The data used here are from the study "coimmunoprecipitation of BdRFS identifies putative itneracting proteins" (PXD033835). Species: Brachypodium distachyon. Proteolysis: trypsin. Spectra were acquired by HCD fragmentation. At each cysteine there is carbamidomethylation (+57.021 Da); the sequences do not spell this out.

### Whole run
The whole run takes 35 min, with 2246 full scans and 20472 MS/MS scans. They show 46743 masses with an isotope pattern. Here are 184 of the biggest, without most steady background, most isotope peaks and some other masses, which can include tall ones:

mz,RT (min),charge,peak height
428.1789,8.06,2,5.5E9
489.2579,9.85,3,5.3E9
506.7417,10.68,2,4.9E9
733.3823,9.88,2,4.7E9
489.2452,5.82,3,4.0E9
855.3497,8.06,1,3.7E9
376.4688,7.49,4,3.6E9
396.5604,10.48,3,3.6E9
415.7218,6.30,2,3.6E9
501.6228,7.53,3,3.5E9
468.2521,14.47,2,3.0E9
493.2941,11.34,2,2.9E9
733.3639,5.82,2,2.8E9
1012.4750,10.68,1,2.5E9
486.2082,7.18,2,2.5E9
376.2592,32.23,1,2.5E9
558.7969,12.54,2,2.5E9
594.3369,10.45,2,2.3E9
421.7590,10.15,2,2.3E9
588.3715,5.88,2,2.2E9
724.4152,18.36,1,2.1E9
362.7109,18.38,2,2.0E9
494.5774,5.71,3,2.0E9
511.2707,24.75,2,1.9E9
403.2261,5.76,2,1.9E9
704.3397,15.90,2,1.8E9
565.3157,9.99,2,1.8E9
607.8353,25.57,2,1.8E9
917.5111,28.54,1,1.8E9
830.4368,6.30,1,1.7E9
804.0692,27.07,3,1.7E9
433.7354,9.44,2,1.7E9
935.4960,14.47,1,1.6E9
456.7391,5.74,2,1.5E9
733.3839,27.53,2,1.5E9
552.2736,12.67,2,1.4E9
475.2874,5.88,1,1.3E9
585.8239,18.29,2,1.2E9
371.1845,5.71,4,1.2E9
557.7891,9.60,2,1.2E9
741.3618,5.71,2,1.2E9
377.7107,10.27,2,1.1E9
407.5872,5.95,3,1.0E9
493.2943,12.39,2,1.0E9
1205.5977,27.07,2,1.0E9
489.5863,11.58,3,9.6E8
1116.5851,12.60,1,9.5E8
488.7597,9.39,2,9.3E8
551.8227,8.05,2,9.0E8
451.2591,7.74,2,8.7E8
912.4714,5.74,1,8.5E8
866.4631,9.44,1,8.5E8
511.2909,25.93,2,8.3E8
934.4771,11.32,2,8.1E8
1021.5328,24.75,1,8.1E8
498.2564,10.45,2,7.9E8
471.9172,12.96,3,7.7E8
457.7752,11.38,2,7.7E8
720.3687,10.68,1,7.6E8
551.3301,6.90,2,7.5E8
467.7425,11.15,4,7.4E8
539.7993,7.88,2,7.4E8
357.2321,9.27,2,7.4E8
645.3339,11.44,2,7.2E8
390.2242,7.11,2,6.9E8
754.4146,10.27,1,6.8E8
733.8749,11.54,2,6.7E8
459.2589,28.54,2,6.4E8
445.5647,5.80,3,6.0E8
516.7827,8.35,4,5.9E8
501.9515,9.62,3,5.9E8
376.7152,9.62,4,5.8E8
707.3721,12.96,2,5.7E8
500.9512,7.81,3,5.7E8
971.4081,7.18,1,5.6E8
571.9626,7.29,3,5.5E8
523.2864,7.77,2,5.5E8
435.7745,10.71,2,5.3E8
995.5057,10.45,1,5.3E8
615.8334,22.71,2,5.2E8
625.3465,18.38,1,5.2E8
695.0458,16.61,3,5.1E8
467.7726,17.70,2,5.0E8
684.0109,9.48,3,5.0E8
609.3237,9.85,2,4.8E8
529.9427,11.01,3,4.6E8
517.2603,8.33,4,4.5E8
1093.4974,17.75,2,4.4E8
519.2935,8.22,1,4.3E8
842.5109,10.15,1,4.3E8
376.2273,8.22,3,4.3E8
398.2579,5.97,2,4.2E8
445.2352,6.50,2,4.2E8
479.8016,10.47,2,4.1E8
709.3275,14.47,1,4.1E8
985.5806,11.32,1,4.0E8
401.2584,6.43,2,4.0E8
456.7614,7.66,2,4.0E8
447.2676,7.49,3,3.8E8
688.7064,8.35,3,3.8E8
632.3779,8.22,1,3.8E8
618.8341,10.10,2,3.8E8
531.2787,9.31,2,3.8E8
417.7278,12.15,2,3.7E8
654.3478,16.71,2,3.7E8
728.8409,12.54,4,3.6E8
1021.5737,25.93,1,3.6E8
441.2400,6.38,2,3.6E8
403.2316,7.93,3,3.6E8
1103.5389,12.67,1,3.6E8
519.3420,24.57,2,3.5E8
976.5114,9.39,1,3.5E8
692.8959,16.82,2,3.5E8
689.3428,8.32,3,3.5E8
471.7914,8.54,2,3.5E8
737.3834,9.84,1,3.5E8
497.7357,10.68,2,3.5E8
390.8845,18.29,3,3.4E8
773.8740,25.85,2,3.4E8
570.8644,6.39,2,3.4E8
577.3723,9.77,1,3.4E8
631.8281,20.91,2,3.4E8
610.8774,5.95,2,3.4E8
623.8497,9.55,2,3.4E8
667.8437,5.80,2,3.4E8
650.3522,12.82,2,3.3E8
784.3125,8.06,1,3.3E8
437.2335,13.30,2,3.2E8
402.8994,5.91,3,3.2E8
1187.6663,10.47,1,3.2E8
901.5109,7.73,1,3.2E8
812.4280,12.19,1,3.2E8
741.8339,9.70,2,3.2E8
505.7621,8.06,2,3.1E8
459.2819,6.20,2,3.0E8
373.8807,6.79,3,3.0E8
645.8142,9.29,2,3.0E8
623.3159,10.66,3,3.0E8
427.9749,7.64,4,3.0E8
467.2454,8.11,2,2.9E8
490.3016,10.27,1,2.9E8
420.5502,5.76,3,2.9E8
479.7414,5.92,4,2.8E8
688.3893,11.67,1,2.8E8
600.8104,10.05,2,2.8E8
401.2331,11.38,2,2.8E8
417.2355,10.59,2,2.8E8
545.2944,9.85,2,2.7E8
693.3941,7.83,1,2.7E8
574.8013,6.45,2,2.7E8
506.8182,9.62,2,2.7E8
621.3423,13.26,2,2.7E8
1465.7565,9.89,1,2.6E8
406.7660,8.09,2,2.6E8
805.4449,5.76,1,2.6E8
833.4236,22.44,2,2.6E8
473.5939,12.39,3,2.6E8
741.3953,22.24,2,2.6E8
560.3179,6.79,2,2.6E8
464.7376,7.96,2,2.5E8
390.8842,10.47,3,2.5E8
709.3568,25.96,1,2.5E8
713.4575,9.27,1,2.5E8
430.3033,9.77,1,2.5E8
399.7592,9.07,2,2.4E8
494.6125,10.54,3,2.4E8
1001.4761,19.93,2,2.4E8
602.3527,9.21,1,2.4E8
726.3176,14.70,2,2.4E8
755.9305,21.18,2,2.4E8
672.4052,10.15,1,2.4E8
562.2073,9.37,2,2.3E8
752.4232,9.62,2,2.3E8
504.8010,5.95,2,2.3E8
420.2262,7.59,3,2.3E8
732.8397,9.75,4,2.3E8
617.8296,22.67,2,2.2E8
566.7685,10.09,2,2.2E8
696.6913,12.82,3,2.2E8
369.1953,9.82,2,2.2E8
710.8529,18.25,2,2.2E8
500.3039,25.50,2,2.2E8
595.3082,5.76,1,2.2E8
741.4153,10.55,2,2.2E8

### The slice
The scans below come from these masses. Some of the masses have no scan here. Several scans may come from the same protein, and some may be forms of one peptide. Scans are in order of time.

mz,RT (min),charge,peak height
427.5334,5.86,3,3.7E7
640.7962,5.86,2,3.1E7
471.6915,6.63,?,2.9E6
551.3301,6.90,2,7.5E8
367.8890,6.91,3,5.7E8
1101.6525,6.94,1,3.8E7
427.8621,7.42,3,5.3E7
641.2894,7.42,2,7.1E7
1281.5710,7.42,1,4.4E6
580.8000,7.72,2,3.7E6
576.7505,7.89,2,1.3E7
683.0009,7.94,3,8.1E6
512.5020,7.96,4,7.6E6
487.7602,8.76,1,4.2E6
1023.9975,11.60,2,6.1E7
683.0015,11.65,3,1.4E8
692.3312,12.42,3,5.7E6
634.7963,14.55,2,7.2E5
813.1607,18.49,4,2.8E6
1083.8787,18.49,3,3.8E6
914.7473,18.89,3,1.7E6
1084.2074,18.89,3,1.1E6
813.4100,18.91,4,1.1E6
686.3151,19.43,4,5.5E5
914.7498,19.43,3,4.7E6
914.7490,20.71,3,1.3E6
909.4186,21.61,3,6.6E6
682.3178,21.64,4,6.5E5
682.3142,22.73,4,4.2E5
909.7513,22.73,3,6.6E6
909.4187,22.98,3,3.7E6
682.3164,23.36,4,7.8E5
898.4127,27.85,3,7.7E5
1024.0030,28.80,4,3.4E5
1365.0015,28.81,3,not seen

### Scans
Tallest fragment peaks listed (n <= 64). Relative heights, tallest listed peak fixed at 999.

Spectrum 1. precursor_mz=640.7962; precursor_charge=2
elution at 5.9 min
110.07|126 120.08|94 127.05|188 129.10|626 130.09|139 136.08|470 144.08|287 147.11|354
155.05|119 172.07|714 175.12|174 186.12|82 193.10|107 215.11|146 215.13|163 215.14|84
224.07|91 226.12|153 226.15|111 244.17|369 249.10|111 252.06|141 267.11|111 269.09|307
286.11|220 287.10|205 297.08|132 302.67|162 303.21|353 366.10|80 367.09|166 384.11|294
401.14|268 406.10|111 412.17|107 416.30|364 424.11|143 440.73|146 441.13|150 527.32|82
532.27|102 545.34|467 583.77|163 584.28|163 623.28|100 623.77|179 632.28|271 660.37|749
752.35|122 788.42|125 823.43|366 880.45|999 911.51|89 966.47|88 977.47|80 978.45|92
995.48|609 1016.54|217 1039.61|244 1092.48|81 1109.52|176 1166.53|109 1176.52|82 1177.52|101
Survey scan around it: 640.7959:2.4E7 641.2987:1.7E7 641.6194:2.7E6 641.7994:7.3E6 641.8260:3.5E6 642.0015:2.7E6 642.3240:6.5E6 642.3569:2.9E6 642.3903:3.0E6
Putative IDs:
1. NGNDGYDEIRK 0.99
What each peak is: {"y7": 880.45, "y5": 660.37, "b2": 172.07, "y1-H2O": 129.10, "y8": 995.48, "immonium Y": 136.08, "y4": 545.34, "y6": 823.43, "y3": 416.30, "y1": 147.11, "y2": 303.21, "b3-NH3": 269.09, "b4-NH3": 384.11, "a2": 144.08, "precursor-NH3++": 632.28, "b4": 401.14, "b3": 286.11, "internal GND": 287.10, "y9": 1109.52, "y10++": 583.77, "y10++ isotope": 584.28, "b5-NH3": 441.13, "y7++": 440.73, "y1-NH3": 130.09, "b2-NH3": 155.05, "y8-NH3": 978.45, "y4-H2O": 527.32, "y9-NH3": 1092.48, "y8-H2O": 977.47}

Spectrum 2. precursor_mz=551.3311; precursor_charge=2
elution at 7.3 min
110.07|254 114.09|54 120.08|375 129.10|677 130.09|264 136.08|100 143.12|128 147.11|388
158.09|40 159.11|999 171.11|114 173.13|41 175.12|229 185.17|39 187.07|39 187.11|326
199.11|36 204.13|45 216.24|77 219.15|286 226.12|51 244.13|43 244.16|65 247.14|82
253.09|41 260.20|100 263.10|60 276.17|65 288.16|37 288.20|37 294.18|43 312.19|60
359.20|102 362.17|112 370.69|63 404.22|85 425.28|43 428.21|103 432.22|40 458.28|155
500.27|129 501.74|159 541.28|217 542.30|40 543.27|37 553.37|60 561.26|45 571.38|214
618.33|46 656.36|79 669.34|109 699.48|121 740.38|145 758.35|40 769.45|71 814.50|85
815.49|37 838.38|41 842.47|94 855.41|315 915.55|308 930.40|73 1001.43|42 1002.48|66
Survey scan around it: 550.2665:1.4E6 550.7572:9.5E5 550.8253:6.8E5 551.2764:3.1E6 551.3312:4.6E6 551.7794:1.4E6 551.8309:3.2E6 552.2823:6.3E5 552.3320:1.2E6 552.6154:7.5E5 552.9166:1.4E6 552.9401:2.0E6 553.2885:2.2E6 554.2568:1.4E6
Putative IDs:
1. SVTDKPTLIK 0.99
What each peak is: {"a2": 159.11, "y1-H2O": 129.10, "y1": 147.11, "b2": 187.11, "y8": 915.55, "y1-NH3": 130.09, "y5": 571.38, "y8++": 458.28, "y6": 699.48, "y2": 260.20, "b8": 842.47, "y7": 814.50, "y5-H2O": 553.37, "internal PTL": 312.19, "internal PTLI": 425.28, "internal PTL-H2O": 294.18, "b3": 288.16}

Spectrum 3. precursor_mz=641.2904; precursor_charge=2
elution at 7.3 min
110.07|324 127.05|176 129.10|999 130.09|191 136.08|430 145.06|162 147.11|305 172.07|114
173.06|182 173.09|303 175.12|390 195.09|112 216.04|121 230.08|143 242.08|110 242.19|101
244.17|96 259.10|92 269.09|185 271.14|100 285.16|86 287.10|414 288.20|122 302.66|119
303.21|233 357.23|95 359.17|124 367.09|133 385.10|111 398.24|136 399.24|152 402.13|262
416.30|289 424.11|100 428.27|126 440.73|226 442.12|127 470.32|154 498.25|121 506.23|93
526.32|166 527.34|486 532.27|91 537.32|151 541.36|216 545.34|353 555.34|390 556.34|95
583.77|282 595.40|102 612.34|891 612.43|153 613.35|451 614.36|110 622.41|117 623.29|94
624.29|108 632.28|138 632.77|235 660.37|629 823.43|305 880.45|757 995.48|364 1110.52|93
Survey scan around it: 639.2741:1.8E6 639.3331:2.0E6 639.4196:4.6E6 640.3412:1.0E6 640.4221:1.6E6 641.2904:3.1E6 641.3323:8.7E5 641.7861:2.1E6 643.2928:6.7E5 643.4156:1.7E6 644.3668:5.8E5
Compared with scan 1, the neutral mass is about 0.99 Da heavier. The peaks in common include that scan's y3, y4, y5, y6, y7, y7++, y8 and y10++. Shifted by that mass: scan 1's b2 to 173.06, b3 to 287.10, b4 to 402.13.
Putative IDs:
1. N(+0.98)GNDGYDEIRK 0.95
What each peak is: {"y1-H2O": 129.10, "y7": 880.45, "y5": 660.37, "immonium Y": 136.08, "b3": 287.10, "y8": 995.48, "y4": 545.34, "y6": 823.43, "y1": 147.11, "y3": 416.30, "y10++": 583.77, "b4": 402.13, "precursor-NH3++": 632.77, "y2": 303.21, "y7++": 440.73, "y1-NH3": 130.09, "b3-H2O": 269.09, "b2": 173.06, "a2": 145.06, "internal EIR": 399.24, "internal ND": 230.08, "precursor-H2O++": 632.28, "b5-NH3": 442.12, "y8++": 498.25, "internal GN": 172.07, "b4-NH3": 385.10, "a3": 259.10}

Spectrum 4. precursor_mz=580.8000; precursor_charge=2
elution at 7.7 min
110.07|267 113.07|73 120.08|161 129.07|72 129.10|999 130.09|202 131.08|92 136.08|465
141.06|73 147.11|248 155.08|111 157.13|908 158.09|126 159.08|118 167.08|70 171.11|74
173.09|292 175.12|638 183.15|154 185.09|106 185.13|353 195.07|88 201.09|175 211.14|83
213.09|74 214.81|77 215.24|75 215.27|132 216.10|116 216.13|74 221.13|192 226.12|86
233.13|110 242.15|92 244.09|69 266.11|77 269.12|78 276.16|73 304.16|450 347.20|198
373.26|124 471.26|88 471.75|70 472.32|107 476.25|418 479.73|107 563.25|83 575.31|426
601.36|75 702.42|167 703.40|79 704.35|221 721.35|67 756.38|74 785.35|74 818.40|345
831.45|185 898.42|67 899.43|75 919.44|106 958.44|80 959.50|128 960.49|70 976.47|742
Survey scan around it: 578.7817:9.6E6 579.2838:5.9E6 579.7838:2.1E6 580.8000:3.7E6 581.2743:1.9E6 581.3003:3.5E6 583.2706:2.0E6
Putative IDs:
1. ALGTNEVEATR 0.99
What each peak is: {"a2": 157.13, "y9": 976.47, "y1": 175.12, "y5": 575.31, "y4": 476.25, "b2": 185.13, "y7": 818.40, "y6": 704.35, "y3": 347.20, "y1-NH3": 158.09, "y9-H2O++": 479.73, "y8": 919.44, "b3": 242.15}

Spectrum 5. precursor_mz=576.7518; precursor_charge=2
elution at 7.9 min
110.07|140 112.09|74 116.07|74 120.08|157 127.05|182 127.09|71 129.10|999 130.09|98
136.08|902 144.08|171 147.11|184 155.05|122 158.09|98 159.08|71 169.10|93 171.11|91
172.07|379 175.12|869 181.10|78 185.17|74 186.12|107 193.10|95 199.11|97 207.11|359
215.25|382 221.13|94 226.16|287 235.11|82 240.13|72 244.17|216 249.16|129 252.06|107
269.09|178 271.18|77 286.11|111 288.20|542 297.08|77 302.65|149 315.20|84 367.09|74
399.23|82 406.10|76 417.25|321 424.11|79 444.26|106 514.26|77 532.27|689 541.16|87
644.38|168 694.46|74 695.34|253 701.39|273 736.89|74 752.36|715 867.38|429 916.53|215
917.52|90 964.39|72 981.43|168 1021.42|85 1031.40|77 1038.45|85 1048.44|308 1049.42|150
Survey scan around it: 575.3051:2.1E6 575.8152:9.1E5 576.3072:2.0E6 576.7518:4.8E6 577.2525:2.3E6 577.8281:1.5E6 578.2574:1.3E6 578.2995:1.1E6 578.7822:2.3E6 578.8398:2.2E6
Against scan 1, this peptide measures about 128.09 Da lighter. The peaks in common include that scan's b2 and b3. Shifted by that mass: that scan's y3 to 288.20 (y2 here), y4 to 417.25 (y3 here), y5 to 532.27 (y4 here), y6 to 695.34 (y5 here), y7 to 752.36 (y6 here).
Putative IDs:
1. NGNDGYDEIR 0.99
What each peak is: {"immonium Y": 136.08, "y1": 175.12, "y6": 752.36, "y4": 532.27, "y2": 288.20, "y7": 867.38, "b2": 172.07, "y3": 417.25, "y5": 695.34, "b3-NH3": 269.09, "a2": 144.08, "y8": 981.43, "b2-NH3": 155.05, "b3": 286.11, "y1-NH3": 158.09, "y9": 1038.45, "y9-NH3": 1021.42, "y3-H2O": 399.23, "y2-NH3": 271.18, "y4-H2O": 514.26, "immonium R-NH3": 112.09}

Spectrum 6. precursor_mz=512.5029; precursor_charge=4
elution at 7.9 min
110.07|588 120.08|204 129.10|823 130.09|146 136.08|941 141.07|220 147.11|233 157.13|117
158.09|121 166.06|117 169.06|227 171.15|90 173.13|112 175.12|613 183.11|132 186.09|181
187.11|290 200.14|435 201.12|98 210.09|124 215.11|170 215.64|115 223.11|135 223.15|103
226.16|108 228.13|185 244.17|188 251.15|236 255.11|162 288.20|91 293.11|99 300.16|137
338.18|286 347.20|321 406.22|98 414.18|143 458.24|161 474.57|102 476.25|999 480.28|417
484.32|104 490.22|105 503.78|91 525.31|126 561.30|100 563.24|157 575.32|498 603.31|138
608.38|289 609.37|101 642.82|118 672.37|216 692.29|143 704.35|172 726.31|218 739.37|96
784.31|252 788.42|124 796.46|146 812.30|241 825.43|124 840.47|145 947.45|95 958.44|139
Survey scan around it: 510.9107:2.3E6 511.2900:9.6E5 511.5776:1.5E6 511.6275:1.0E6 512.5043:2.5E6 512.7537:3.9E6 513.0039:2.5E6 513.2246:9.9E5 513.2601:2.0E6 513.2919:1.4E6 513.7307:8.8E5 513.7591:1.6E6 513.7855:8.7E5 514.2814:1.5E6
Against scan 4, the neutral mass is about 886.40 Da heavier. Recurring here: scan 4's y1, y3, y4, y5 and y6.
Putative IDs:
1. ANSYSVHGAALGTNEVEATR 0.90
What each peak is: {"y4": 476.25, "immonium Y": 136.08, "y1": 175.12, "immonium H": 110.07, "y5": 575.32, "y3": 347.20, "b2-NH3": 169.06, "b2": 186.09, "y6": 704.35, "b3-H2O": 255.11, "y4-H2O": 458.24, "b10": 958.44, "internal VEA": 300.16, "a2": 158.09}

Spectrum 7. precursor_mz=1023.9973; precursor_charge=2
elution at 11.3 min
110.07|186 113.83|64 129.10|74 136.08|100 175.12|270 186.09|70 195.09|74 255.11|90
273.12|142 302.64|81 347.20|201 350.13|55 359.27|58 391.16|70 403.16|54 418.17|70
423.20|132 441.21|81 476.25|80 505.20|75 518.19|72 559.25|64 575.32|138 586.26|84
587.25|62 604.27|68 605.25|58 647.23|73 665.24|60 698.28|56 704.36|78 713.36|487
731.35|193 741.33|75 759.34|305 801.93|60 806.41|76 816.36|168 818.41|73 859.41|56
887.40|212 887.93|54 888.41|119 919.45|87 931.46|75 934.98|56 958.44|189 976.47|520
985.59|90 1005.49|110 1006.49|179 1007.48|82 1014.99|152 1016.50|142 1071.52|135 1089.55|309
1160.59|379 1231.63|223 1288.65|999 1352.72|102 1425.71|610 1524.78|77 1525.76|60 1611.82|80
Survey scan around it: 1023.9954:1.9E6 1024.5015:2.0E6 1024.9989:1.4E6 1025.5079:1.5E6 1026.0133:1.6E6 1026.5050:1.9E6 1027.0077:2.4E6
The same neutral mass as scan 6, at another charge, but 3 min later. Recurring here: scan 6's b2, b10, y1, y3, y4, y5 and y6.
Putative IDs:
1. ANSYSVHGAALGTNEVEATR 0.99
What each peak is: {"y13": 1288.65, "y14": 1425.71, "y9": 976.47, "y14++": 713.36, "y11": 1160.59, "y10": 1089.55, "b7": 759.34, "y1": 175.12, "y12": 1231.63, "b9": 887.40, "y3": 347.20, "a7": 731.35, "b10": 958.44, "immonium H": 110.07, "b8": 816.36, "precursor-H2O++": 1014.99, "b3": 273.12, "y5": 575.32, "b11": 1071.52, "immonium Y": 136.08, "b3-H2O": 255.11, "y8": 919.45, "y16": 1611.82, "y4": 476.25, "y6": 704.36, "y15": 1524.78, "y16++": 806.41, "b5-H2O": 505.20, "b7-H2O": 741.33, "y18++": 931.46, "internal HG": 195.09, "y7": 818.41, "b4-H2O": 418.17, "b2": 186.09, "b6-H2O": 604.27, "b6-NH3": 605.25, "a9": 859.41, "y17++": 887.93}

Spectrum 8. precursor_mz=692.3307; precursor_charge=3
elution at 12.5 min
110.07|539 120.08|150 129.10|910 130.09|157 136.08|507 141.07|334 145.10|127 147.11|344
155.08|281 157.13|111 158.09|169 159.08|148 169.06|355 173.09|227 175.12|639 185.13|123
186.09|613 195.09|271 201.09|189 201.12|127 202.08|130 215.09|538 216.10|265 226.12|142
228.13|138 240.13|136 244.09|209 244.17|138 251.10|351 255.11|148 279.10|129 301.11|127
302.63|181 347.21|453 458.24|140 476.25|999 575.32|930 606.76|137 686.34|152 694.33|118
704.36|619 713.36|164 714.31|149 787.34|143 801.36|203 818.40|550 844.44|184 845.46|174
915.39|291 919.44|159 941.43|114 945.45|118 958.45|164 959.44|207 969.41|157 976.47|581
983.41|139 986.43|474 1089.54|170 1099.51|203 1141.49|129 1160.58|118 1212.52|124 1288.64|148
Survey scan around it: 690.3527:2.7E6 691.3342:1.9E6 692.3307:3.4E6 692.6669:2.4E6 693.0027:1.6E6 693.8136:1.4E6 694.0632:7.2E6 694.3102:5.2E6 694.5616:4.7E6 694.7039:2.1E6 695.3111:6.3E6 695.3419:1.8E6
Putative IDs:
1. ANSYS(+27.99)VHGAALGTNEVEATR 0.45
2. ANS(+27.99)YSVHGAALGTNEVEATR 0.45
3. something else 0.10
Same sequence; the site is what is uncertain.
What each peak is (top candidate): {"y4": 476.25, "y5": 575.32, "y1": 175.12, "y6": 704.36, "b2": 186.09, "y9": 976.47, "y7": 818.40, "immonium H": 110.07, "immonium Y": 136.08, "b10": 986.43, "y3": 347.21, "b2-NH3": 169.06, "internal SY": 251.10, "internal GT-H2O": 141.07, "b9": 915.39, "internal AT-H2O": 155.08, "internal HG": 195.09, "internal TN": 216.10, "internal AT": 173.09, "internal NE": 244.09, "y9-NH3": 959.44, "b11": 1099.51, "y7-NH3": 801.36, "internal EA": 201.09, "y10": 1089.54, "a2": 158.09, "y9-H2O": 958.45, "y14++": 713.36, "y8": 919.44, "b10-NH3": 969.41, "precursor-H2O+++": 686.34, "b3-H2O": 255.11, "y13": 1288.64, "internal GT": 159.08, "b7": 787.34, "y4-H2O": 458.24, "internal NS": 202.08, "internal YS(+27.99)": 279.10, "internal AT-CO": 145.10, "internal AL": 185.13, "y18++": 945.45, "y11": 1160.58, "internal AL-CO": 157.13}

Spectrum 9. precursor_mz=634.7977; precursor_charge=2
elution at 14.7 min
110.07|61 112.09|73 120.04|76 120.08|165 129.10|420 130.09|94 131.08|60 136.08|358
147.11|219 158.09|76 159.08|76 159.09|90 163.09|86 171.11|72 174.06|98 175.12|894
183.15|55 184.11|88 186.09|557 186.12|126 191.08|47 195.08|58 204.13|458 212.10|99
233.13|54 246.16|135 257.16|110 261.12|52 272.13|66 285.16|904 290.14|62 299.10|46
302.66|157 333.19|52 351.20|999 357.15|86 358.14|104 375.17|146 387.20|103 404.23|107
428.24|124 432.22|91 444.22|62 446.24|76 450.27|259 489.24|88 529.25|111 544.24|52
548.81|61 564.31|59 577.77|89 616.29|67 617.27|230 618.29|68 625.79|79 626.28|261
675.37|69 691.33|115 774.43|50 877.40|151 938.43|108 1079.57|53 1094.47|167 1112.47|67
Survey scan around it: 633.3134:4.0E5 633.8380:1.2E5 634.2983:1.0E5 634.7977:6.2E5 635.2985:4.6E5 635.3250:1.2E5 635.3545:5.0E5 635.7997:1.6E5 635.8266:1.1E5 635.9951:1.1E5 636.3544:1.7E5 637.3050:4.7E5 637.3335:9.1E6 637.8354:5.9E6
Putative IDs:
1. NPYWFN(+0.98)RDR 0.95
What each peak is: {"y1": 175.12, "immonium Y": 136.08, "precursor-NH3++": 626.28, "b8": 1094.47, "immonium F": 120.08, "y6-NH3": 877.40, "b3": 375.17, "y3-H2O": 428.24, "y7++": 529.25, "b3-NH3": 358.14, "b2": 212.10, "immonium W": 159.09, "y8++": 577.77, "a2": 184.11, "b3-H2O": 357.15, "precursor-H2O++": 625.79, "y3": 446.24, "y1-NH3": 158.09, "immonium R-NH3": 112.09, "y2-H2O": 272.13, "y2": 290.14, "b2-NH3": 195.08}

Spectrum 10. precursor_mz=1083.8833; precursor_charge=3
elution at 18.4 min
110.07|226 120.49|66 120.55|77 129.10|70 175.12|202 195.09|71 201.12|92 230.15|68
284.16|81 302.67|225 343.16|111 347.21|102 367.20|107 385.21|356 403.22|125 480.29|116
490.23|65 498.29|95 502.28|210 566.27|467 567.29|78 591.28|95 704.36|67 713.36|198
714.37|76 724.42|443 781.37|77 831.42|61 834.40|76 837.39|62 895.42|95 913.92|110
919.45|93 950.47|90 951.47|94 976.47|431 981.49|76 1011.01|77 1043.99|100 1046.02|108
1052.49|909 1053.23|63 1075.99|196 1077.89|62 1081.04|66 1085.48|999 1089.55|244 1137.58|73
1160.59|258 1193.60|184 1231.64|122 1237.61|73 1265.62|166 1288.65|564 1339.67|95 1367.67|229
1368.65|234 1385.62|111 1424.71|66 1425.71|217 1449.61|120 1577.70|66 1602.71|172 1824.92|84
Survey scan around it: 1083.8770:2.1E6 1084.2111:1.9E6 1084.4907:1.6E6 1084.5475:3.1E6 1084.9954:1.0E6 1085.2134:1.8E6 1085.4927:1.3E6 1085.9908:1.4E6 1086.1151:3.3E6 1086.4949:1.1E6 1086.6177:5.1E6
Relative to scan 6, the neutral mass is about 1202.65 Da heavier. Recurring here: scan 6's y1, y3 and y6.
Putative IDs:
1. VTTTIGFGSPNKANSYSVHGAALGTNEVEATR 0.90
What each peak is: {"y13": 1288.65, "y9": 976.47, "b4-H2O": 385.21, "y11": 1160.59, "y10": 1089.55, "y27++": 1367.67, "immonium H": 110.07, "y14": 1425.71, "y1": 175.12, "y14++": 713.36, "y23++": 1193.60, "y25++": 1265.62, "b4": 403.22, "y12": 1231.64, "internal NEV": 343.16, "y3": 347.21, "b5-H2O": 498.29, "y8": 919.45, "b2": 201.12, "b18": 1824.92, "b3-H2O": 284.16, "b19++": 981.49, "b23++": 1137.58, "internal HG": 195.09, "y6": 704.36, "b22++": 1081.04}

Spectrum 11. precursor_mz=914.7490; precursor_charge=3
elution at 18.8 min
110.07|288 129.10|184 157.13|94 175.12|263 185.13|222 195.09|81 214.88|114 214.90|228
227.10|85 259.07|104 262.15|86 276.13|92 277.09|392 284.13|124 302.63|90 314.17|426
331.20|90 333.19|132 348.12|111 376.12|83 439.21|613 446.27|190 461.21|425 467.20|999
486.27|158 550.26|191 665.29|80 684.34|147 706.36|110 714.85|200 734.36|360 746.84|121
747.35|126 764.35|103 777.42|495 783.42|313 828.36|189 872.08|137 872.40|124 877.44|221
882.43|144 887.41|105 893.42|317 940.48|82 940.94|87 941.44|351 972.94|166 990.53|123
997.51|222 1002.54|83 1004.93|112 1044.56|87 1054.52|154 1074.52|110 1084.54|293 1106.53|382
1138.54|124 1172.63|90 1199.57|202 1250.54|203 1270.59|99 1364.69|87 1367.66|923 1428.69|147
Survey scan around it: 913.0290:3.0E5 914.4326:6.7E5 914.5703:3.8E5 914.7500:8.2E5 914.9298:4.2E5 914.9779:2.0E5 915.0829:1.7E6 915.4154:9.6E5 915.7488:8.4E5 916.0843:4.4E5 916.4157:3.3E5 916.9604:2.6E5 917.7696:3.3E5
Putative IDs:
1. ANSGHPGLPMGCAPM(+15.99)GHILYDEVM(+15.99)R 0.90
What each peak is: {"b5": 467.20, "a5": 439.21, "b8": 734.36, "y7": 941.44, "immonium H": 110.07, "y1": 175.12, "y7-CH4SO": 877.44, "b13": 1250.54, "y12-CH4SO++": 714.85, "y4": 550.26, "y6": 828.36, "y17-CH4SO++": 972.94, "y4-CH4SO": 486.27, "y8": 1054.52, "y12-CH4SO": 1428.69, "y8-CH4SO": 990.53, "y12++": 746.84, "y17++": 1004.93, "a8": 706.36, "y6-CH4SO": 764.35, "b7-NH3++": 302.63, "y5": 665.29}

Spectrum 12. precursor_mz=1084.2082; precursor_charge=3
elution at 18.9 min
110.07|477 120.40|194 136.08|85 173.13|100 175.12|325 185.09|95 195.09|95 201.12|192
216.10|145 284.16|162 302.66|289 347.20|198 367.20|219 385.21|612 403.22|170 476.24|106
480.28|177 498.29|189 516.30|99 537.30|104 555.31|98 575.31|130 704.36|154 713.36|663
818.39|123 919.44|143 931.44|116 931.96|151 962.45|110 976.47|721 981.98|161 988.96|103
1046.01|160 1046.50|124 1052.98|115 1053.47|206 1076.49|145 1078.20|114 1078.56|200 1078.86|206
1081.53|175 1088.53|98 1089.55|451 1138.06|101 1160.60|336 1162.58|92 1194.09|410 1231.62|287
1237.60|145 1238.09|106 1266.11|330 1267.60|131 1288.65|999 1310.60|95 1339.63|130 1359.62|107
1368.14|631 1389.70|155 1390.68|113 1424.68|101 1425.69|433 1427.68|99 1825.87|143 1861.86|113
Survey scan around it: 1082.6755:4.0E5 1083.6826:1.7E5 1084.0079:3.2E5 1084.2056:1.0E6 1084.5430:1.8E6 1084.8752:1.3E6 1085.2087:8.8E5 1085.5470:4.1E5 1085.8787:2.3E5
Compared with scan 10, the neutral mass is about 0.97 Da heavier. Recurring here: scan 10's y8, y9, y10, y11, y12, y13, y14 and y14++. Moved by the same mass, divided by the ion's charge: scan 10's b18 to 1825.87, b19++ to 981.98, b22++ to 1081.53, b23++ to 1138.06, y23++ to 1194.09.
Putative IDs:
1. VTTTIGFGSPNKAN(+0.98)SYSVHGAALGTNEVEATR 0.98
What each peak is: {"y13": 1288.65, "y9": 976.47, "y14++": 713.36, "y27++": 1368.14, "b4-H2O": 385.21, "immonium H": 110.07, "y10": 1089.55, "y14": 1425.69, "y23++": 1194.09, "y11": 1160.60, "y25++": 1266.11, "y1": 175.12, "y12": 1231.62, "y3": 347.20, "b2": 201.12, "b5-H2O": 498.29, "b22++": 1081.53, "b4": 403.22, "b3-H2O": 284.16, "b19++": 981.98, "b21++": 1046.01, "b14": 1389.70, "y6": 704.36, "y24++": 1237.60, "internal TN": 216.10, "b18": 1825.87, "y8": 919.44, "y26++": 1339.63, "y5": 575.31, "y7": 818.39, "y18++": 931.44, "precursor-H2O+++": 1078.20, "y27-NH3++": 1359.62, "y4": 476.24, "y19++": 988.96, "y28++": 1424.68, "b23++": 1138.06, "a2": 173.13, "b5": 516.30, "y21++": 1088.53, "b6-H2O": 555.31, "internal SP": 185.09, "internal HG": 195.09, "immonium Y": 136.08}

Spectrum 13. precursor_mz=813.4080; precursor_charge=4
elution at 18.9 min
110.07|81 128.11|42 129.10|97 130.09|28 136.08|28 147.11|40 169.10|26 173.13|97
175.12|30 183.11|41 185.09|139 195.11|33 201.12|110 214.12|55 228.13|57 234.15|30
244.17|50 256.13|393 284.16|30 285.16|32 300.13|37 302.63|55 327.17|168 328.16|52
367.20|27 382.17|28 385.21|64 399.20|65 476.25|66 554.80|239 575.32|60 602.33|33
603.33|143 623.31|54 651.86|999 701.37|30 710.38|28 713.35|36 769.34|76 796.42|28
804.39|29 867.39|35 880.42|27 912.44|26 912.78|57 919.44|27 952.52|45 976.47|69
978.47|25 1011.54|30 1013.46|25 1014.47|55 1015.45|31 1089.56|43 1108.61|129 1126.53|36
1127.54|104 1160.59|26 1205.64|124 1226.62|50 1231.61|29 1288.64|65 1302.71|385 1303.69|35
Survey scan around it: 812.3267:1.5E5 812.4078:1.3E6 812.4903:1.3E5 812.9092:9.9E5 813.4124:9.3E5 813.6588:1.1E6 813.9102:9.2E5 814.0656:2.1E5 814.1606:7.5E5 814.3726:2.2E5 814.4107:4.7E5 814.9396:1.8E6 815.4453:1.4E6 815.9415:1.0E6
Putative IDs:
1. VTTTIGFGSPNKAN(+0.98)SYSVHGAALGTNEVEATR 0.40
2. VTTTIGFGSPNKANSYSVHGAALGTNEVEATR at M+1 0.25
3. VTTTIGFGSPN(+0.98)KANSYSVHGAALGTNEVEATR 0.15
4. something else 0.20
What each peak is (top candidate): {"b2": 201.12, "a2": 173.13, "immonium H": 110.07, "y9": 976.47, "y4": 476.25, "y13": 1288.64, "b4-H2O": 385.21, "y5": 575.32, "y27+++ isotope": 912.78, "y10": 1089.56, "b2-H2O": 183.11, "y14++": 713.35, "b12++": 602.33, "b3-H2O": 284.16, "y1": 175.12, "y12": 1231.61, "immonium Y": 136.08, "y8": 919.44, "y27+++": 912.44, "y11": 1160.59}

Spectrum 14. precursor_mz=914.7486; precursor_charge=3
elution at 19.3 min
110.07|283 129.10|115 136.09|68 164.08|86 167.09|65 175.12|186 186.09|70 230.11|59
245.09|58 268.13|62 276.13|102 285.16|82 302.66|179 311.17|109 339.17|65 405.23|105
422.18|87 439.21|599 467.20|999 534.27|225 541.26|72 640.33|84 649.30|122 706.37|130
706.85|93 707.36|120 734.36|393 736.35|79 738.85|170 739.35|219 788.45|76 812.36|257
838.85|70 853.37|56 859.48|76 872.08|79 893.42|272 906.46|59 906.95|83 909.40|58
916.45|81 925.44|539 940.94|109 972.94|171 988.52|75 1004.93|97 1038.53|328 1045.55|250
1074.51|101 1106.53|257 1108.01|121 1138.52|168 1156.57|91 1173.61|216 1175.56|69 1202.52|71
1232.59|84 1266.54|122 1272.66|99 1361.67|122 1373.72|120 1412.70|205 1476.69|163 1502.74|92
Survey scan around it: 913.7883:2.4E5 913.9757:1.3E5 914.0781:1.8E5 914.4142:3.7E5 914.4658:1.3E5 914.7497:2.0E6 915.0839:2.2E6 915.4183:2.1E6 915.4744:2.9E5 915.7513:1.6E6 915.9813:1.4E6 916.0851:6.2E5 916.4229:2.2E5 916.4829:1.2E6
Same precursor as scan 11. A modification may sit on another residue here, which would move the fragments between the two sites. Recurring here: that scan's b5, b8, y1 and y17++.
Putative IDs:
1. ANSGHPGLPM(+15.99)GCAPM(+15.99)GHILYDEVMR 0.99
What each peak is: {"b5": 467.20, "a5": 439.21, "y7": 925.44, "b8": 734.36, "y8": 1038.53, "immonium H": 110.07, "y6": 812.36, "y4": 534.27, "y12++ isotope": 739.35, "y12-CH4SO": 1412.70, "y1": 175.12, "y17-CH4SO++": 972.94, "y12++": 738.85, "y20++": 1138.52, "y12": 1476.69, "b13": 1266.54, "y5": 649.30, "y12-CH4SO++ isotope": 707.36, "y3": 405.23, "y17++": 1004.93, "y12-CH4SO++": 706.85, "b2": 186.09, "internal PM(+15.99)": 245.09, "b18++": 909.40}

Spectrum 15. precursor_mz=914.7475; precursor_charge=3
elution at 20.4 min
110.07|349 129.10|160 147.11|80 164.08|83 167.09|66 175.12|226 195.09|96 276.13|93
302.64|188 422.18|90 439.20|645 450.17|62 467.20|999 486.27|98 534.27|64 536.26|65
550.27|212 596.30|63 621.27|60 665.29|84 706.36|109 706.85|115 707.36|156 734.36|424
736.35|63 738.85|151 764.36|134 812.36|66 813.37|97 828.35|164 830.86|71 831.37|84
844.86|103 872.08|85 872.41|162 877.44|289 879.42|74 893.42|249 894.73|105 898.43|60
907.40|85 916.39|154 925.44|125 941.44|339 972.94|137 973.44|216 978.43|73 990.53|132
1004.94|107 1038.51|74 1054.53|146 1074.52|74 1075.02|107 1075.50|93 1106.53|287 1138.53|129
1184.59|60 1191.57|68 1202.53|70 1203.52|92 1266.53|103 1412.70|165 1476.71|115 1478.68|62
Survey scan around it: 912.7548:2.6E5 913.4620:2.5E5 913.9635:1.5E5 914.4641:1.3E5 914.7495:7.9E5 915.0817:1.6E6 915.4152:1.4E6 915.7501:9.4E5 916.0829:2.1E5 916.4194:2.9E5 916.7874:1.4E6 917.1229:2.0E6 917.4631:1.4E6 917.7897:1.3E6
The same precursor as scan 14. A modification may sit on another residue here, which would move the fragments between the two sites. The peaks in common include that scan's b5, b8, b13, y1, y12, y12++, y17++ and y20++.
Putative IDs:
1. ANSGHPGLPM(+15.99)GCAPMGHILYDEVM(+15.99)R 0.99
What each peak is: {"b5": 467.20, "a5": 439.20, "b8": 734.36, "immonium H": 110.07, "y7": 941.44, "y7-CH4SO": 877.44, "y20-CH4SO++": 1106.53, "precursor-CH4SO+++": 893.42, "y1": 175.12, "y17-CH4SO++ isotope": 973.44, "y4": 550.27, "y12-CH4SO": 1412.70, "y6": 828.35, "y12-CH4SO++ isotope": 707.36, "y12++": 738.85, "y8": 1054.53, "y17-CH4SO++": 972.94, "y6-CH4SO": 764.36, "y8-CH4SO": 990.53, "y20++": 1138.53, "y12-CH4SO++": 706.85, "y12": 1476.71, "a8": 706.36, "y17++": 1004.94, "b13": 1266.53, "b17++": 844.86, "y4-CH4SO": 486.27, "internal GH": 195.09, "y5": 665.29, "b23-NH3++": 1202.53, "y9": 1191.57, "internal GH-CO": 167.09, "y9++": 596.30, "b5-NH3": 450.17, "b7": 621.27}

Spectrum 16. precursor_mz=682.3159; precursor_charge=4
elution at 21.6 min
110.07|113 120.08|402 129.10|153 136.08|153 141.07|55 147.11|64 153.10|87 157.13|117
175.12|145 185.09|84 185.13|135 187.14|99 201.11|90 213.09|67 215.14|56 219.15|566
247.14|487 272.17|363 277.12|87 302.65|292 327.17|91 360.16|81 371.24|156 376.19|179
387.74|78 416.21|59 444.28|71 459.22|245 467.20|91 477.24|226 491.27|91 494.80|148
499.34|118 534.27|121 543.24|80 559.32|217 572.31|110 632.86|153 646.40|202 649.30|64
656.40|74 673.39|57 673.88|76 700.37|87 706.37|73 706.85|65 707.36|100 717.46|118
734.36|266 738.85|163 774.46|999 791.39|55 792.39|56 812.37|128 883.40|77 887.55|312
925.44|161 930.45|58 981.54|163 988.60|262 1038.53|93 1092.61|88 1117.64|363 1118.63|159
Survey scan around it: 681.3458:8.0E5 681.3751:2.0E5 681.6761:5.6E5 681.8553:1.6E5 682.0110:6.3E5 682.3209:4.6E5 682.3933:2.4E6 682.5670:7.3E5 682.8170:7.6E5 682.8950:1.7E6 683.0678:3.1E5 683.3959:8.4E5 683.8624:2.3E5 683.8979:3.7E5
Compared with scan 15, the neutral mass is about 15.99 Da lighter. Recurring here: that scan's b5, b8, y1 and y12++. Shifted by that mass: that scan's y5 to 649.30, y6 to 812.37, y7 to 925.44, y8 to 1038.53.
Putative IDs:
1. ANSGHPGLPMGCAPM(+15.99)GHILYDEVMR 0.90
What each peak is: {"b8": 734.36, "y12++": 738.85, "y7": 925.44, "immonium Y": 136.08, "y1": 175.12, "y6": 812.37, "y4": 534.27, "immonium H": 110.07, "y12-CH4SO++ isotope": 707.36, "y8": 1038.53, "b5": 467.20, "a8": 706.37, "y12-CH4SO++": 706.85, "y5": 649.30, "b9++": 416.21}
Probably co-isolated: VFETIGAFKVPR/2 at m/z 682.40, with b2 247.14, y2 272.17, y3 371.24, b3 376.19, b4 477.24, y4 499.34, y5 646.40, y7 774.46, y8 887.55, y9 988.60, b10 1092.61, y10 1117.64

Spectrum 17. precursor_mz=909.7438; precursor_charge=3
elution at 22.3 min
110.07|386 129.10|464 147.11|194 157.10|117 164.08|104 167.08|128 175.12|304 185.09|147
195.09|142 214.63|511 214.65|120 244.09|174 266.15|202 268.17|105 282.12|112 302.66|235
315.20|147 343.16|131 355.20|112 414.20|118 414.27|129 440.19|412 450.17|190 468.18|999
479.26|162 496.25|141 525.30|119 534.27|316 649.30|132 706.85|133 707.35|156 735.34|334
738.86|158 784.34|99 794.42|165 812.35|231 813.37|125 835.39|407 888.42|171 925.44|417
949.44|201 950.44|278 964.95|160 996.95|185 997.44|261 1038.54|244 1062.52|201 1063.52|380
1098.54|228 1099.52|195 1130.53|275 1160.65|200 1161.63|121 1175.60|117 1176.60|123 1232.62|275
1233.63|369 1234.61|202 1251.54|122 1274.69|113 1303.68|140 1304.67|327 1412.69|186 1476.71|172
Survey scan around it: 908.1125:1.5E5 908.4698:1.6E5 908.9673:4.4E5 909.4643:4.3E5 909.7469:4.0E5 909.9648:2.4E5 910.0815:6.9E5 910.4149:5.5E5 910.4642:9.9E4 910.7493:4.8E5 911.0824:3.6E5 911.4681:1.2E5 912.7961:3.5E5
Compared with scan 16, this peptide measures about 0.98 Da heavier. Shared peaks include that scan's y1, y4, y5, y6, y7, y8 and y12++. Shifted by that mass: scan 16's b5 to 468.18, b8 to 735.34.
Putative IDs:
1. AN(+0.98)SGHPGLPMGCAPM(+15.99)GHILYDEVMR 0.85
2. something else 0.15
What each peak is: {"b5": 468.18, "y7": 925.44, "a5": 440.19, "immonium H": 110.07, "y10 isotope": 1233.63, "b8": 735.34, "y4": 534.27, "y1": 175.12, "y20++": 1130.53, "y10": 1232.62, "y17++ isotope": 997.44, "y8": 1038.54, "y6": 812.35, "y20-CH4SO++": 1098.54, "b19-H2O++": 949.44, "b5-H2O": 450.17, "y17++": 996.95, "y12": 1476.71, "precursor-CH4SO+++": 888.42, "y17-CH4SO++": 964.95, "y12++": 738.86, "a8": 707.35, "y12-CH4SO++": 706.85, "y5": 649.30, "y9 isotope": 1176.60, "b13": 1251.54, "y9": 1175.60, "internal SGH": 282.12, "internal PGL": 268.17}

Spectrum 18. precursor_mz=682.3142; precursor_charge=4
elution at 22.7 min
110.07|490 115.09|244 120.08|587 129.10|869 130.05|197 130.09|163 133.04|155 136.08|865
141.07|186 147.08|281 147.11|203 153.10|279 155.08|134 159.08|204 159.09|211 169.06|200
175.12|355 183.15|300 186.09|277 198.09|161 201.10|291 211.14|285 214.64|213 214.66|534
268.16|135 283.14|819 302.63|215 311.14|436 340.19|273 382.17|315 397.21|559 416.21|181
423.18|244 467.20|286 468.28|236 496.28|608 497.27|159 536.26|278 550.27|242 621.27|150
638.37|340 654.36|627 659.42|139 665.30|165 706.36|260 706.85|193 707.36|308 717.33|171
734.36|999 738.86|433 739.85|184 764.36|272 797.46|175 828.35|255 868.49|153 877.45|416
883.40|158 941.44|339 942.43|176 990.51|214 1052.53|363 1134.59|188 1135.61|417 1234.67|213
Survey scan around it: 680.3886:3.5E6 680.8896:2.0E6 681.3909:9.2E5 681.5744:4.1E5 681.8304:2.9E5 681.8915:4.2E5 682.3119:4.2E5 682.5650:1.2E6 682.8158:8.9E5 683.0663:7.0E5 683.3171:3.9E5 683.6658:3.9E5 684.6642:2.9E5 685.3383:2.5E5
The same precursor as scan 16. A modification may sit on another residue here, which would move the fragments between the two sites. Recurring here: that scan's b5, b8, b9++, y1 and y12++.
Putative IDs:
1. ANSGHPGLPMGCAPMGHILYDEVM(+15.99)R 0.90
What each peak is: {"b8": 734.36, "immonium Y": 136.08, "immonium H": 110.07, "b7++": 311.14, "y12++": 738.86, "y7-CH4SO": 877.45, "y1": 175.12, "y7": 941.44, "y12-CH4SO++ isotope": 707.36, "b5": 467.20, "internal PMGHI": 536.26, "b2": 186.09, "y6-CH4SO": 764.36, "a8": 706.36, "y6": 828.35, "internal PMGH": 423.18, "y4": 550.27, "b7-NH3++": 302.63, "b2-NH3": 169.06, "y12-CH4SO++": 706.85, "b9++": 416.21, "b8-NH3": 717.33, "y5": 665.30, "immonium C(cam)": 133.04, "b7": 621.27, "internal PGL": 268.16}

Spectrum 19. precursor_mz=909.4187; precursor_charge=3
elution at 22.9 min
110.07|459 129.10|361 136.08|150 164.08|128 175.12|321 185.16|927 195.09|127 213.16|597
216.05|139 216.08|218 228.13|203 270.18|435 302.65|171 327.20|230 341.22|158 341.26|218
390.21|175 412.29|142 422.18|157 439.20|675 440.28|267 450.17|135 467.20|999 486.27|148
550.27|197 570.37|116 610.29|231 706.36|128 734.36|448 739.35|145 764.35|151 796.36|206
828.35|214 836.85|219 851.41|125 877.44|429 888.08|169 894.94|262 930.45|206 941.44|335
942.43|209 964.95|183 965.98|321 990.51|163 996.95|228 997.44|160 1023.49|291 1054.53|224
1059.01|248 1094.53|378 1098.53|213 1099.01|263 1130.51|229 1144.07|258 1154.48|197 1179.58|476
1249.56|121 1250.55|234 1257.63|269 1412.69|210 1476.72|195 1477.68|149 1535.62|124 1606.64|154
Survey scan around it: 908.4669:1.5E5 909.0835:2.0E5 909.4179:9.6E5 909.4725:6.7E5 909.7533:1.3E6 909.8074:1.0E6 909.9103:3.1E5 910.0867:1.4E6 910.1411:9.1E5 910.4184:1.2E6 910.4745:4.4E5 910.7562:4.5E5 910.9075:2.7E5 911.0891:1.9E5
The same neutral mass as scan 16, in a different charge state. A modification may sit on another residue here, which would move the fragments between the two sites. Recurring here: scan 16's b5, b8 and y1.
Putative IDs:
1. ANSGHPGLPMGCAPMGHILYDEVM(+15.99)R 0.90
What each peak is: {"b5": 467.20, "a5": 439.20, "immonium H": 110.07, "b8": 734.36, "y7-CH4SO": 877.44, "y7": 941.44, "y1": 175.12, "b13": 1250.55, "y20++": 1130.51, "y17++": 996.95, "y8": 1054.53, "b17++": 836.85, "y6": 828.35, "y20-CH4SO++": 1098.53, "y4": 550.27, "y12": 1476.72, "y17-CH4SO++": 964.95, "precursor-CH4SO+++": 888.08, "immonium Y": 136.08, "y4-CH4SO": 486.27, "b5-NH3": 450.17, "a8": 706.36}

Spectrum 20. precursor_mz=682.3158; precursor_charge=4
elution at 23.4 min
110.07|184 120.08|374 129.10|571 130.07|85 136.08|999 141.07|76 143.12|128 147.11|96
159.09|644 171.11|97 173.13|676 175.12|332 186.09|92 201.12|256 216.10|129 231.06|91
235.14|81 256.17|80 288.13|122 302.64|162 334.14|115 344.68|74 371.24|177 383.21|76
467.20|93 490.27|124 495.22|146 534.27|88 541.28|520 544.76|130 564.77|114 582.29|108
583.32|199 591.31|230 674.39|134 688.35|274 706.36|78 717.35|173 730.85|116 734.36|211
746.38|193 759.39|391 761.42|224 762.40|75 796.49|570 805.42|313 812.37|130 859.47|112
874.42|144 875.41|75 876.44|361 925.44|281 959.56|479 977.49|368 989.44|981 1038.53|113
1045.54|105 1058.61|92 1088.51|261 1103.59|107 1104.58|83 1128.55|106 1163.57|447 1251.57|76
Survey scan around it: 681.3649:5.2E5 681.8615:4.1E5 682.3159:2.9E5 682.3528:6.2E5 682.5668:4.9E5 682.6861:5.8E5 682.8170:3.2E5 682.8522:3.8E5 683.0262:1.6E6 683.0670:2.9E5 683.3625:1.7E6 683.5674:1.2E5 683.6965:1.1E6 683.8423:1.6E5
Same neutral mass as scan 19, at another charge. A modification may sit on another residue here, which would move the fragments between the two sites. The peaks in common include scan 19's b5, b8 and y1.
Putative IDs:
1. ANSGHPGLPM(+15.99)GCAPMGHILYDEVMR 0.65
2. ANSGHPGLPMGCAPM(+15.99)GHILYDEVMR 0.25
Same sequence; the site is what is uncertain.
What each peak is (top candidate): {"immonium Y": 136.08, "y1": 175.12, "y7": 925.44, "b8": 734.36, "immonium H": 110.07, "y6": 812.37, "y12++": 730.85, "y8": 1038.53, "b5": 467.20, "b2": 186.09, "y4": 534.27, "a8": 706.36}
Probably co-isolated: AVFGEIYPDPVR/2 at m/z 681.86, with b2 171.11, y3 371.24, y5 583.32, y6 746.38, y7 859.47

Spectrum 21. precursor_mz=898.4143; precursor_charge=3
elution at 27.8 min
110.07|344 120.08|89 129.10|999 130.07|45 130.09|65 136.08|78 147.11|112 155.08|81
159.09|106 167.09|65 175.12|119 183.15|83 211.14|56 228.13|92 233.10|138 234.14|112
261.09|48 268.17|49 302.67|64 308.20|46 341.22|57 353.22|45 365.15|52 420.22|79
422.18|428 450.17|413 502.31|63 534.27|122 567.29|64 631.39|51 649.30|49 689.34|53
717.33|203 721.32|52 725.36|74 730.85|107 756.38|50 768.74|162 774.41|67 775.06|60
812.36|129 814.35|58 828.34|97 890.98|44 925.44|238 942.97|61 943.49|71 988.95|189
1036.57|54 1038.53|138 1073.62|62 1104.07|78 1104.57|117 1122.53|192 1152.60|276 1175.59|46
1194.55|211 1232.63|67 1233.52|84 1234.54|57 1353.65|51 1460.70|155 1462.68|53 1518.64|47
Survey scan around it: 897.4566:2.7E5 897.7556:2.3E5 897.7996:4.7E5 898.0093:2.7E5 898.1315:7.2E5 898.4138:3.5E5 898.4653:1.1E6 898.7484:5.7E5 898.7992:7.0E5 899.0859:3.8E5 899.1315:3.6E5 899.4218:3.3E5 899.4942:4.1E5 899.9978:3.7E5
Relative to scan 16, this peptide measures about 33.01 Da lighter. The peaks in common include that scan's y1, y4, y5, y6, y7 and y8.
Putative IDs:
1. AN(-17.03)SGHPGLPMGCAPMGHILYDEVMR 0.70
2. something else 0.30
What each peak is: {"a5": 422.18, "b5": 450.17, "immonium H": 110.07, "y7": 925.44, "b23++": 1194.55, "b8": 717.33, "y20++": 1122.53, "y17++": 988.95, "y12": 1460.70, "y8": 1038.53, "y6": 812.36, "y4": 534.27, "y1": 175.12, "y12++": 730.85, "b17++": 828.34, "b13": 1233.52, "immonium Y": 136.08, "y10": 1232.63, "a8": 689.34, "internal PGL": 268.17, "y5": 649.30, "b16": 1518.64, "y9": 1175.59}

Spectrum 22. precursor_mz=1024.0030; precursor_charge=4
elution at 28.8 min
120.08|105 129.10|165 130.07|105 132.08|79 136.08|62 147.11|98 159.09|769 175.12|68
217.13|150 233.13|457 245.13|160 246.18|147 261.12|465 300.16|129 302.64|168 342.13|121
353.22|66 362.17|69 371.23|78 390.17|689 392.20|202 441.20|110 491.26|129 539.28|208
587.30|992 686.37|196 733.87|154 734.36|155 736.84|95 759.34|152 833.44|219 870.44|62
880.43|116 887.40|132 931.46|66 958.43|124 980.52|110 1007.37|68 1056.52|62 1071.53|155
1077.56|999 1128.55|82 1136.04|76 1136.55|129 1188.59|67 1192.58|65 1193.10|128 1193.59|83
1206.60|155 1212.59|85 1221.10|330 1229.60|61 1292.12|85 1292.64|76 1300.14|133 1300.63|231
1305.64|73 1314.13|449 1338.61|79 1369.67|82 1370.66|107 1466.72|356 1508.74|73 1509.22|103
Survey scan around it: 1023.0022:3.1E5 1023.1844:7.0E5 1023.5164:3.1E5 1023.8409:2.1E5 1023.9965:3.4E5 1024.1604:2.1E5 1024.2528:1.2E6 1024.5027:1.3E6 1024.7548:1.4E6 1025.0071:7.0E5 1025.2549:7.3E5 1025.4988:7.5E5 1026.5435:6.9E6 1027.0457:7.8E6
Compared with scan 7, this peptide measures about 2046.00 Da heavier. Shared peaks include scan 7's b7, b9, b10 and b11.
Putative IDs:
1. ANSYSVHGAALGTNEVEATRQNLGWPYEPFFVPEDVK 0.99
What each peak is: {"y9": 1077.56, "y5": 587.30, "immonium W": 159.09, "internal PYE": 390.17, "internal PY": 261.12, "internal PY-CO": 233.13, "b25++": 1314.13, "y12": 1466.72, "b24++": 1221.10, "y7": 833.44, "y9++": 539.28, "internal PFF": 392.20, "y6": 686.37, "y1-H2O": 129.10, "a3": 245.13, "y12++ isotope": 734.36, "y10": 1206.60, "b11": 1071.53, "y12++": 733.87, "b7": 759.34, "y2": 246.18, "b9": 887.40, "internal VEA": 300.16, "internal PFFV": 491.26, "b31+++": 1136.55, "b10": 958.43, "internal PED": 342.13, "y8": 980.52, "internal VPED": 441.20, "y11 isotope": 1370.66, "immonium F": 120.08, "y1": 147.11, "b15++": 736.84, "y11": 1369.67, "b12": 1128.55, "b22++": 1136.04, "b25-NH3++": 1305.64, "y10-H2O": 1188.59, "b23++": 1192.58, "immonium Y": 136.08, "b13": 1229.60}

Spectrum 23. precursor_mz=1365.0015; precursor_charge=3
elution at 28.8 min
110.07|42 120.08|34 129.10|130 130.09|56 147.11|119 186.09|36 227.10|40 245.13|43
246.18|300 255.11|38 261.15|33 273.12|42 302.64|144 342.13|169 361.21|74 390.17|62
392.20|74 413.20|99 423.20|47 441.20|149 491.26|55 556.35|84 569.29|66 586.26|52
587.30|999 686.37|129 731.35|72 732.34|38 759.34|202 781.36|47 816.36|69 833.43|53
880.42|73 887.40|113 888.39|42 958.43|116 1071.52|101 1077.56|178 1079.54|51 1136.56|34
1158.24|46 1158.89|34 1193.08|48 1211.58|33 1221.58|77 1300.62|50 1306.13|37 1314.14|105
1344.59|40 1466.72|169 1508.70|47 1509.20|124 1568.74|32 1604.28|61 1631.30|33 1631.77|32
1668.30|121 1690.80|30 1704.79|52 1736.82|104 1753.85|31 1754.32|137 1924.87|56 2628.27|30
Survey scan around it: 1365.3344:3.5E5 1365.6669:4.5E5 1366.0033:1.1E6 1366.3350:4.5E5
Same neutral mass as scan 22, at another charge and at about the same time. Shared peaks include scan 22's b25++, y1, y2, y5, y6, y7, y9 and y12.
Putative IDs:
1. ANSYSVHGAALGTNEVEATRQNLGWPYEPFFVPEDVK 0.90
What each peak is: {"y5": 587.30, "y2": 246.18, "b7": 759.34, "y9": 1077.56, "internal PED": 342.13, "y12": 1466.72, "internal VPED": 441.20, "y1-H2O": 129.10, "y6": 686.37, "b28++ isotope": 1509.20, "y1": 147.11, "b10": 958.43, "b9": 887.40, "b25++": 1314.14, "b11": 1071.52, "y3": 361.21, "a7": 731.35, "b8": 816.36, "y5-H2O": 569.29, "internal PYE": 390.17, "y1-NH3": 130.09, "internal PFFV": 491.26, "y7": 833.43, "internal PYEPFF": 781.36, "b28++": 1508.70, "a3": 245.13, "b3": 273.12, "immonium H": 110.07, "internal EP": 227.10, "b3-H2O": 255.11, "b2": 186.09, "immonium F": 120.08, "b13-H2O": 1211.58, "b32++": 1753.85}

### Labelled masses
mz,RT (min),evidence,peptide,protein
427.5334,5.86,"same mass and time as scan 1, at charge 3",NGNDGYDEIRK,transketolase (I1H1V5)
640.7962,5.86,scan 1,NGNDGYDEIRK,transketolase (I1H1V5)
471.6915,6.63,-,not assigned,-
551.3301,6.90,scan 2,SVTDKPTLIK,transketolase (I1H1V5)
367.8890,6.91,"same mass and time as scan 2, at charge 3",SVTDKPTLIK,transketolase (I1H1V5)
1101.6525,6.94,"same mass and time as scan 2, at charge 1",SVTDKPTLIK,transketolase (I1H1V5)
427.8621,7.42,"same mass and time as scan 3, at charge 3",N(+0.98)GNDGYDEIRK,transketolase (I1H1V5)
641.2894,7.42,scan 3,N(+0.98)GNDGYDEIRK,transketolase (I1H1V5)
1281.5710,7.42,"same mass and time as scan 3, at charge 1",N(+0.98)GNDGYDEIRK,transketolase (I1H1V5)
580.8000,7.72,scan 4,ALGTNEVEATR,transketolase (I1H1V5)
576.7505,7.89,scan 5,NGNDGYDEIR,transketolase (I1H1V5)
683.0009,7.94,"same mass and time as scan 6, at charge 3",ANSYSVHGAALGTNEVEATR,transketolase (I1H1V5)
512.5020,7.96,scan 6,ANSYSVHGAALGTNEVEATR,transketolase (I1H1V5)
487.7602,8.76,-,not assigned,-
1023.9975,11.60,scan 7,ANSYSVHGAALGTNEVEATR,transketolase (I1H1V5)
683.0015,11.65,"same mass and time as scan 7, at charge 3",ANSYSVHGAALGTNEVEATR,transketolase (I1H1V5)
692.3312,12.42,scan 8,ANSYS(+27.99)VHGAALGTNEVEATR (site uncertain),transketolase (I1H1V5)
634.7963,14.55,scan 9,NPYWFN(+0.98)RDR,transketolase (I1H1V5)
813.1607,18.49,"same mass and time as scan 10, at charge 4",VTTTIGFGSPNKANSYSVHGAALGTNEVEATR,transketolase (I1H1V5)
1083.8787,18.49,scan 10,VTTTIGFGSPNKANSYSVHGAALGTNEVEATR,transketolase (I1H1V5)
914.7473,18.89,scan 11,ANSGHPGLPMGCAPM(+15.99)GHILYDEVM(+15.99)R,transketolase (I1H1V5)
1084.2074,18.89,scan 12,VTTTIGFGSPNKAN(+0.98)SYSVHGAALGTNEVEATR,transketolase (I1H1V5)
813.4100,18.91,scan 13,VTTTIGFGSPNKAN(+0.98)SYSVHGAALGTNEVEATR (only a guess),"transketolase (I1H1V5), if the peptide is right"
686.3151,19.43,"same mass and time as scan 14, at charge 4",ANSGHPGLPM(+15.99)GCAPM(+15.99)GHILYDEVMR,transketolase (I1H1V5)
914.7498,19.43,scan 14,ANSGHPGLPM(+15.99)GCAPM(+15.99)GHILYDEVMR,transketolase (I1H1V5)
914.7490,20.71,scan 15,ANSGHPGLPM(+15.99)GCAPMGHILYDEVM(+15.99)R,transketolase (I1H1V5)
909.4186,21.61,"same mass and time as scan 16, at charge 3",ANSGHPGLPMGCAPM(+15.99)GHILYDEVMR,transketolase (I1H1V5)
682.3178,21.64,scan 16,ANSGHPGLPMGCAPM(+15.99)GHILYDEVMR,transketolase (I1H1V5)
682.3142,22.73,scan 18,ANSGHPGLPMGCAPMGHILYDEVM(+15.99)R,transketolase (I1H1V5)
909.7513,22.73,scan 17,AN(+0.98)SGHPGLPMGCAPM(+15.99)GHILYDEVMR,transketolase (I1H1V5)
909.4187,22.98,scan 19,ANSGHPGLPMGCAPMGHILYDEVM(+15.99)R,transketolase (I1H1V5)
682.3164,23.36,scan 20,ANSGHPGLPM(+15.99)GCAPMGHILYDEVMR (site uncertain),transketolase (I1H1V5)
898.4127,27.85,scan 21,AN(-17.03)SGHPGLPMGCAPMGHILYDEVMR (uncertain),"transketolase (I1H1V5), if the peptide is right"
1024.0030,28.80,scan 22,ANSYSVHGAALGTNEVEATRQNLGWPYEPFFVPEDVK,transketolase (I1H1V5)
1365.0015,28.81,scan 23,ANSYSVHGAALGTNEVEATRQNLGWPYEPFFVPEDVK,transketolase (I1H1V5)

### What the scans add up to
- Scans 1, 2, 3, 4, 5, 6, 7, 8, 9, 10, 11, 12, 14, 15, 16, 17, 18, 19, 20, 22 and 23: 9 peptides of transketolase (LOC100837200, I1H1V5). These scans cover residues 100-124, 129-137, 296-306 and 313-371 of its 741 residues. Scans 13 and 21 may belong here too.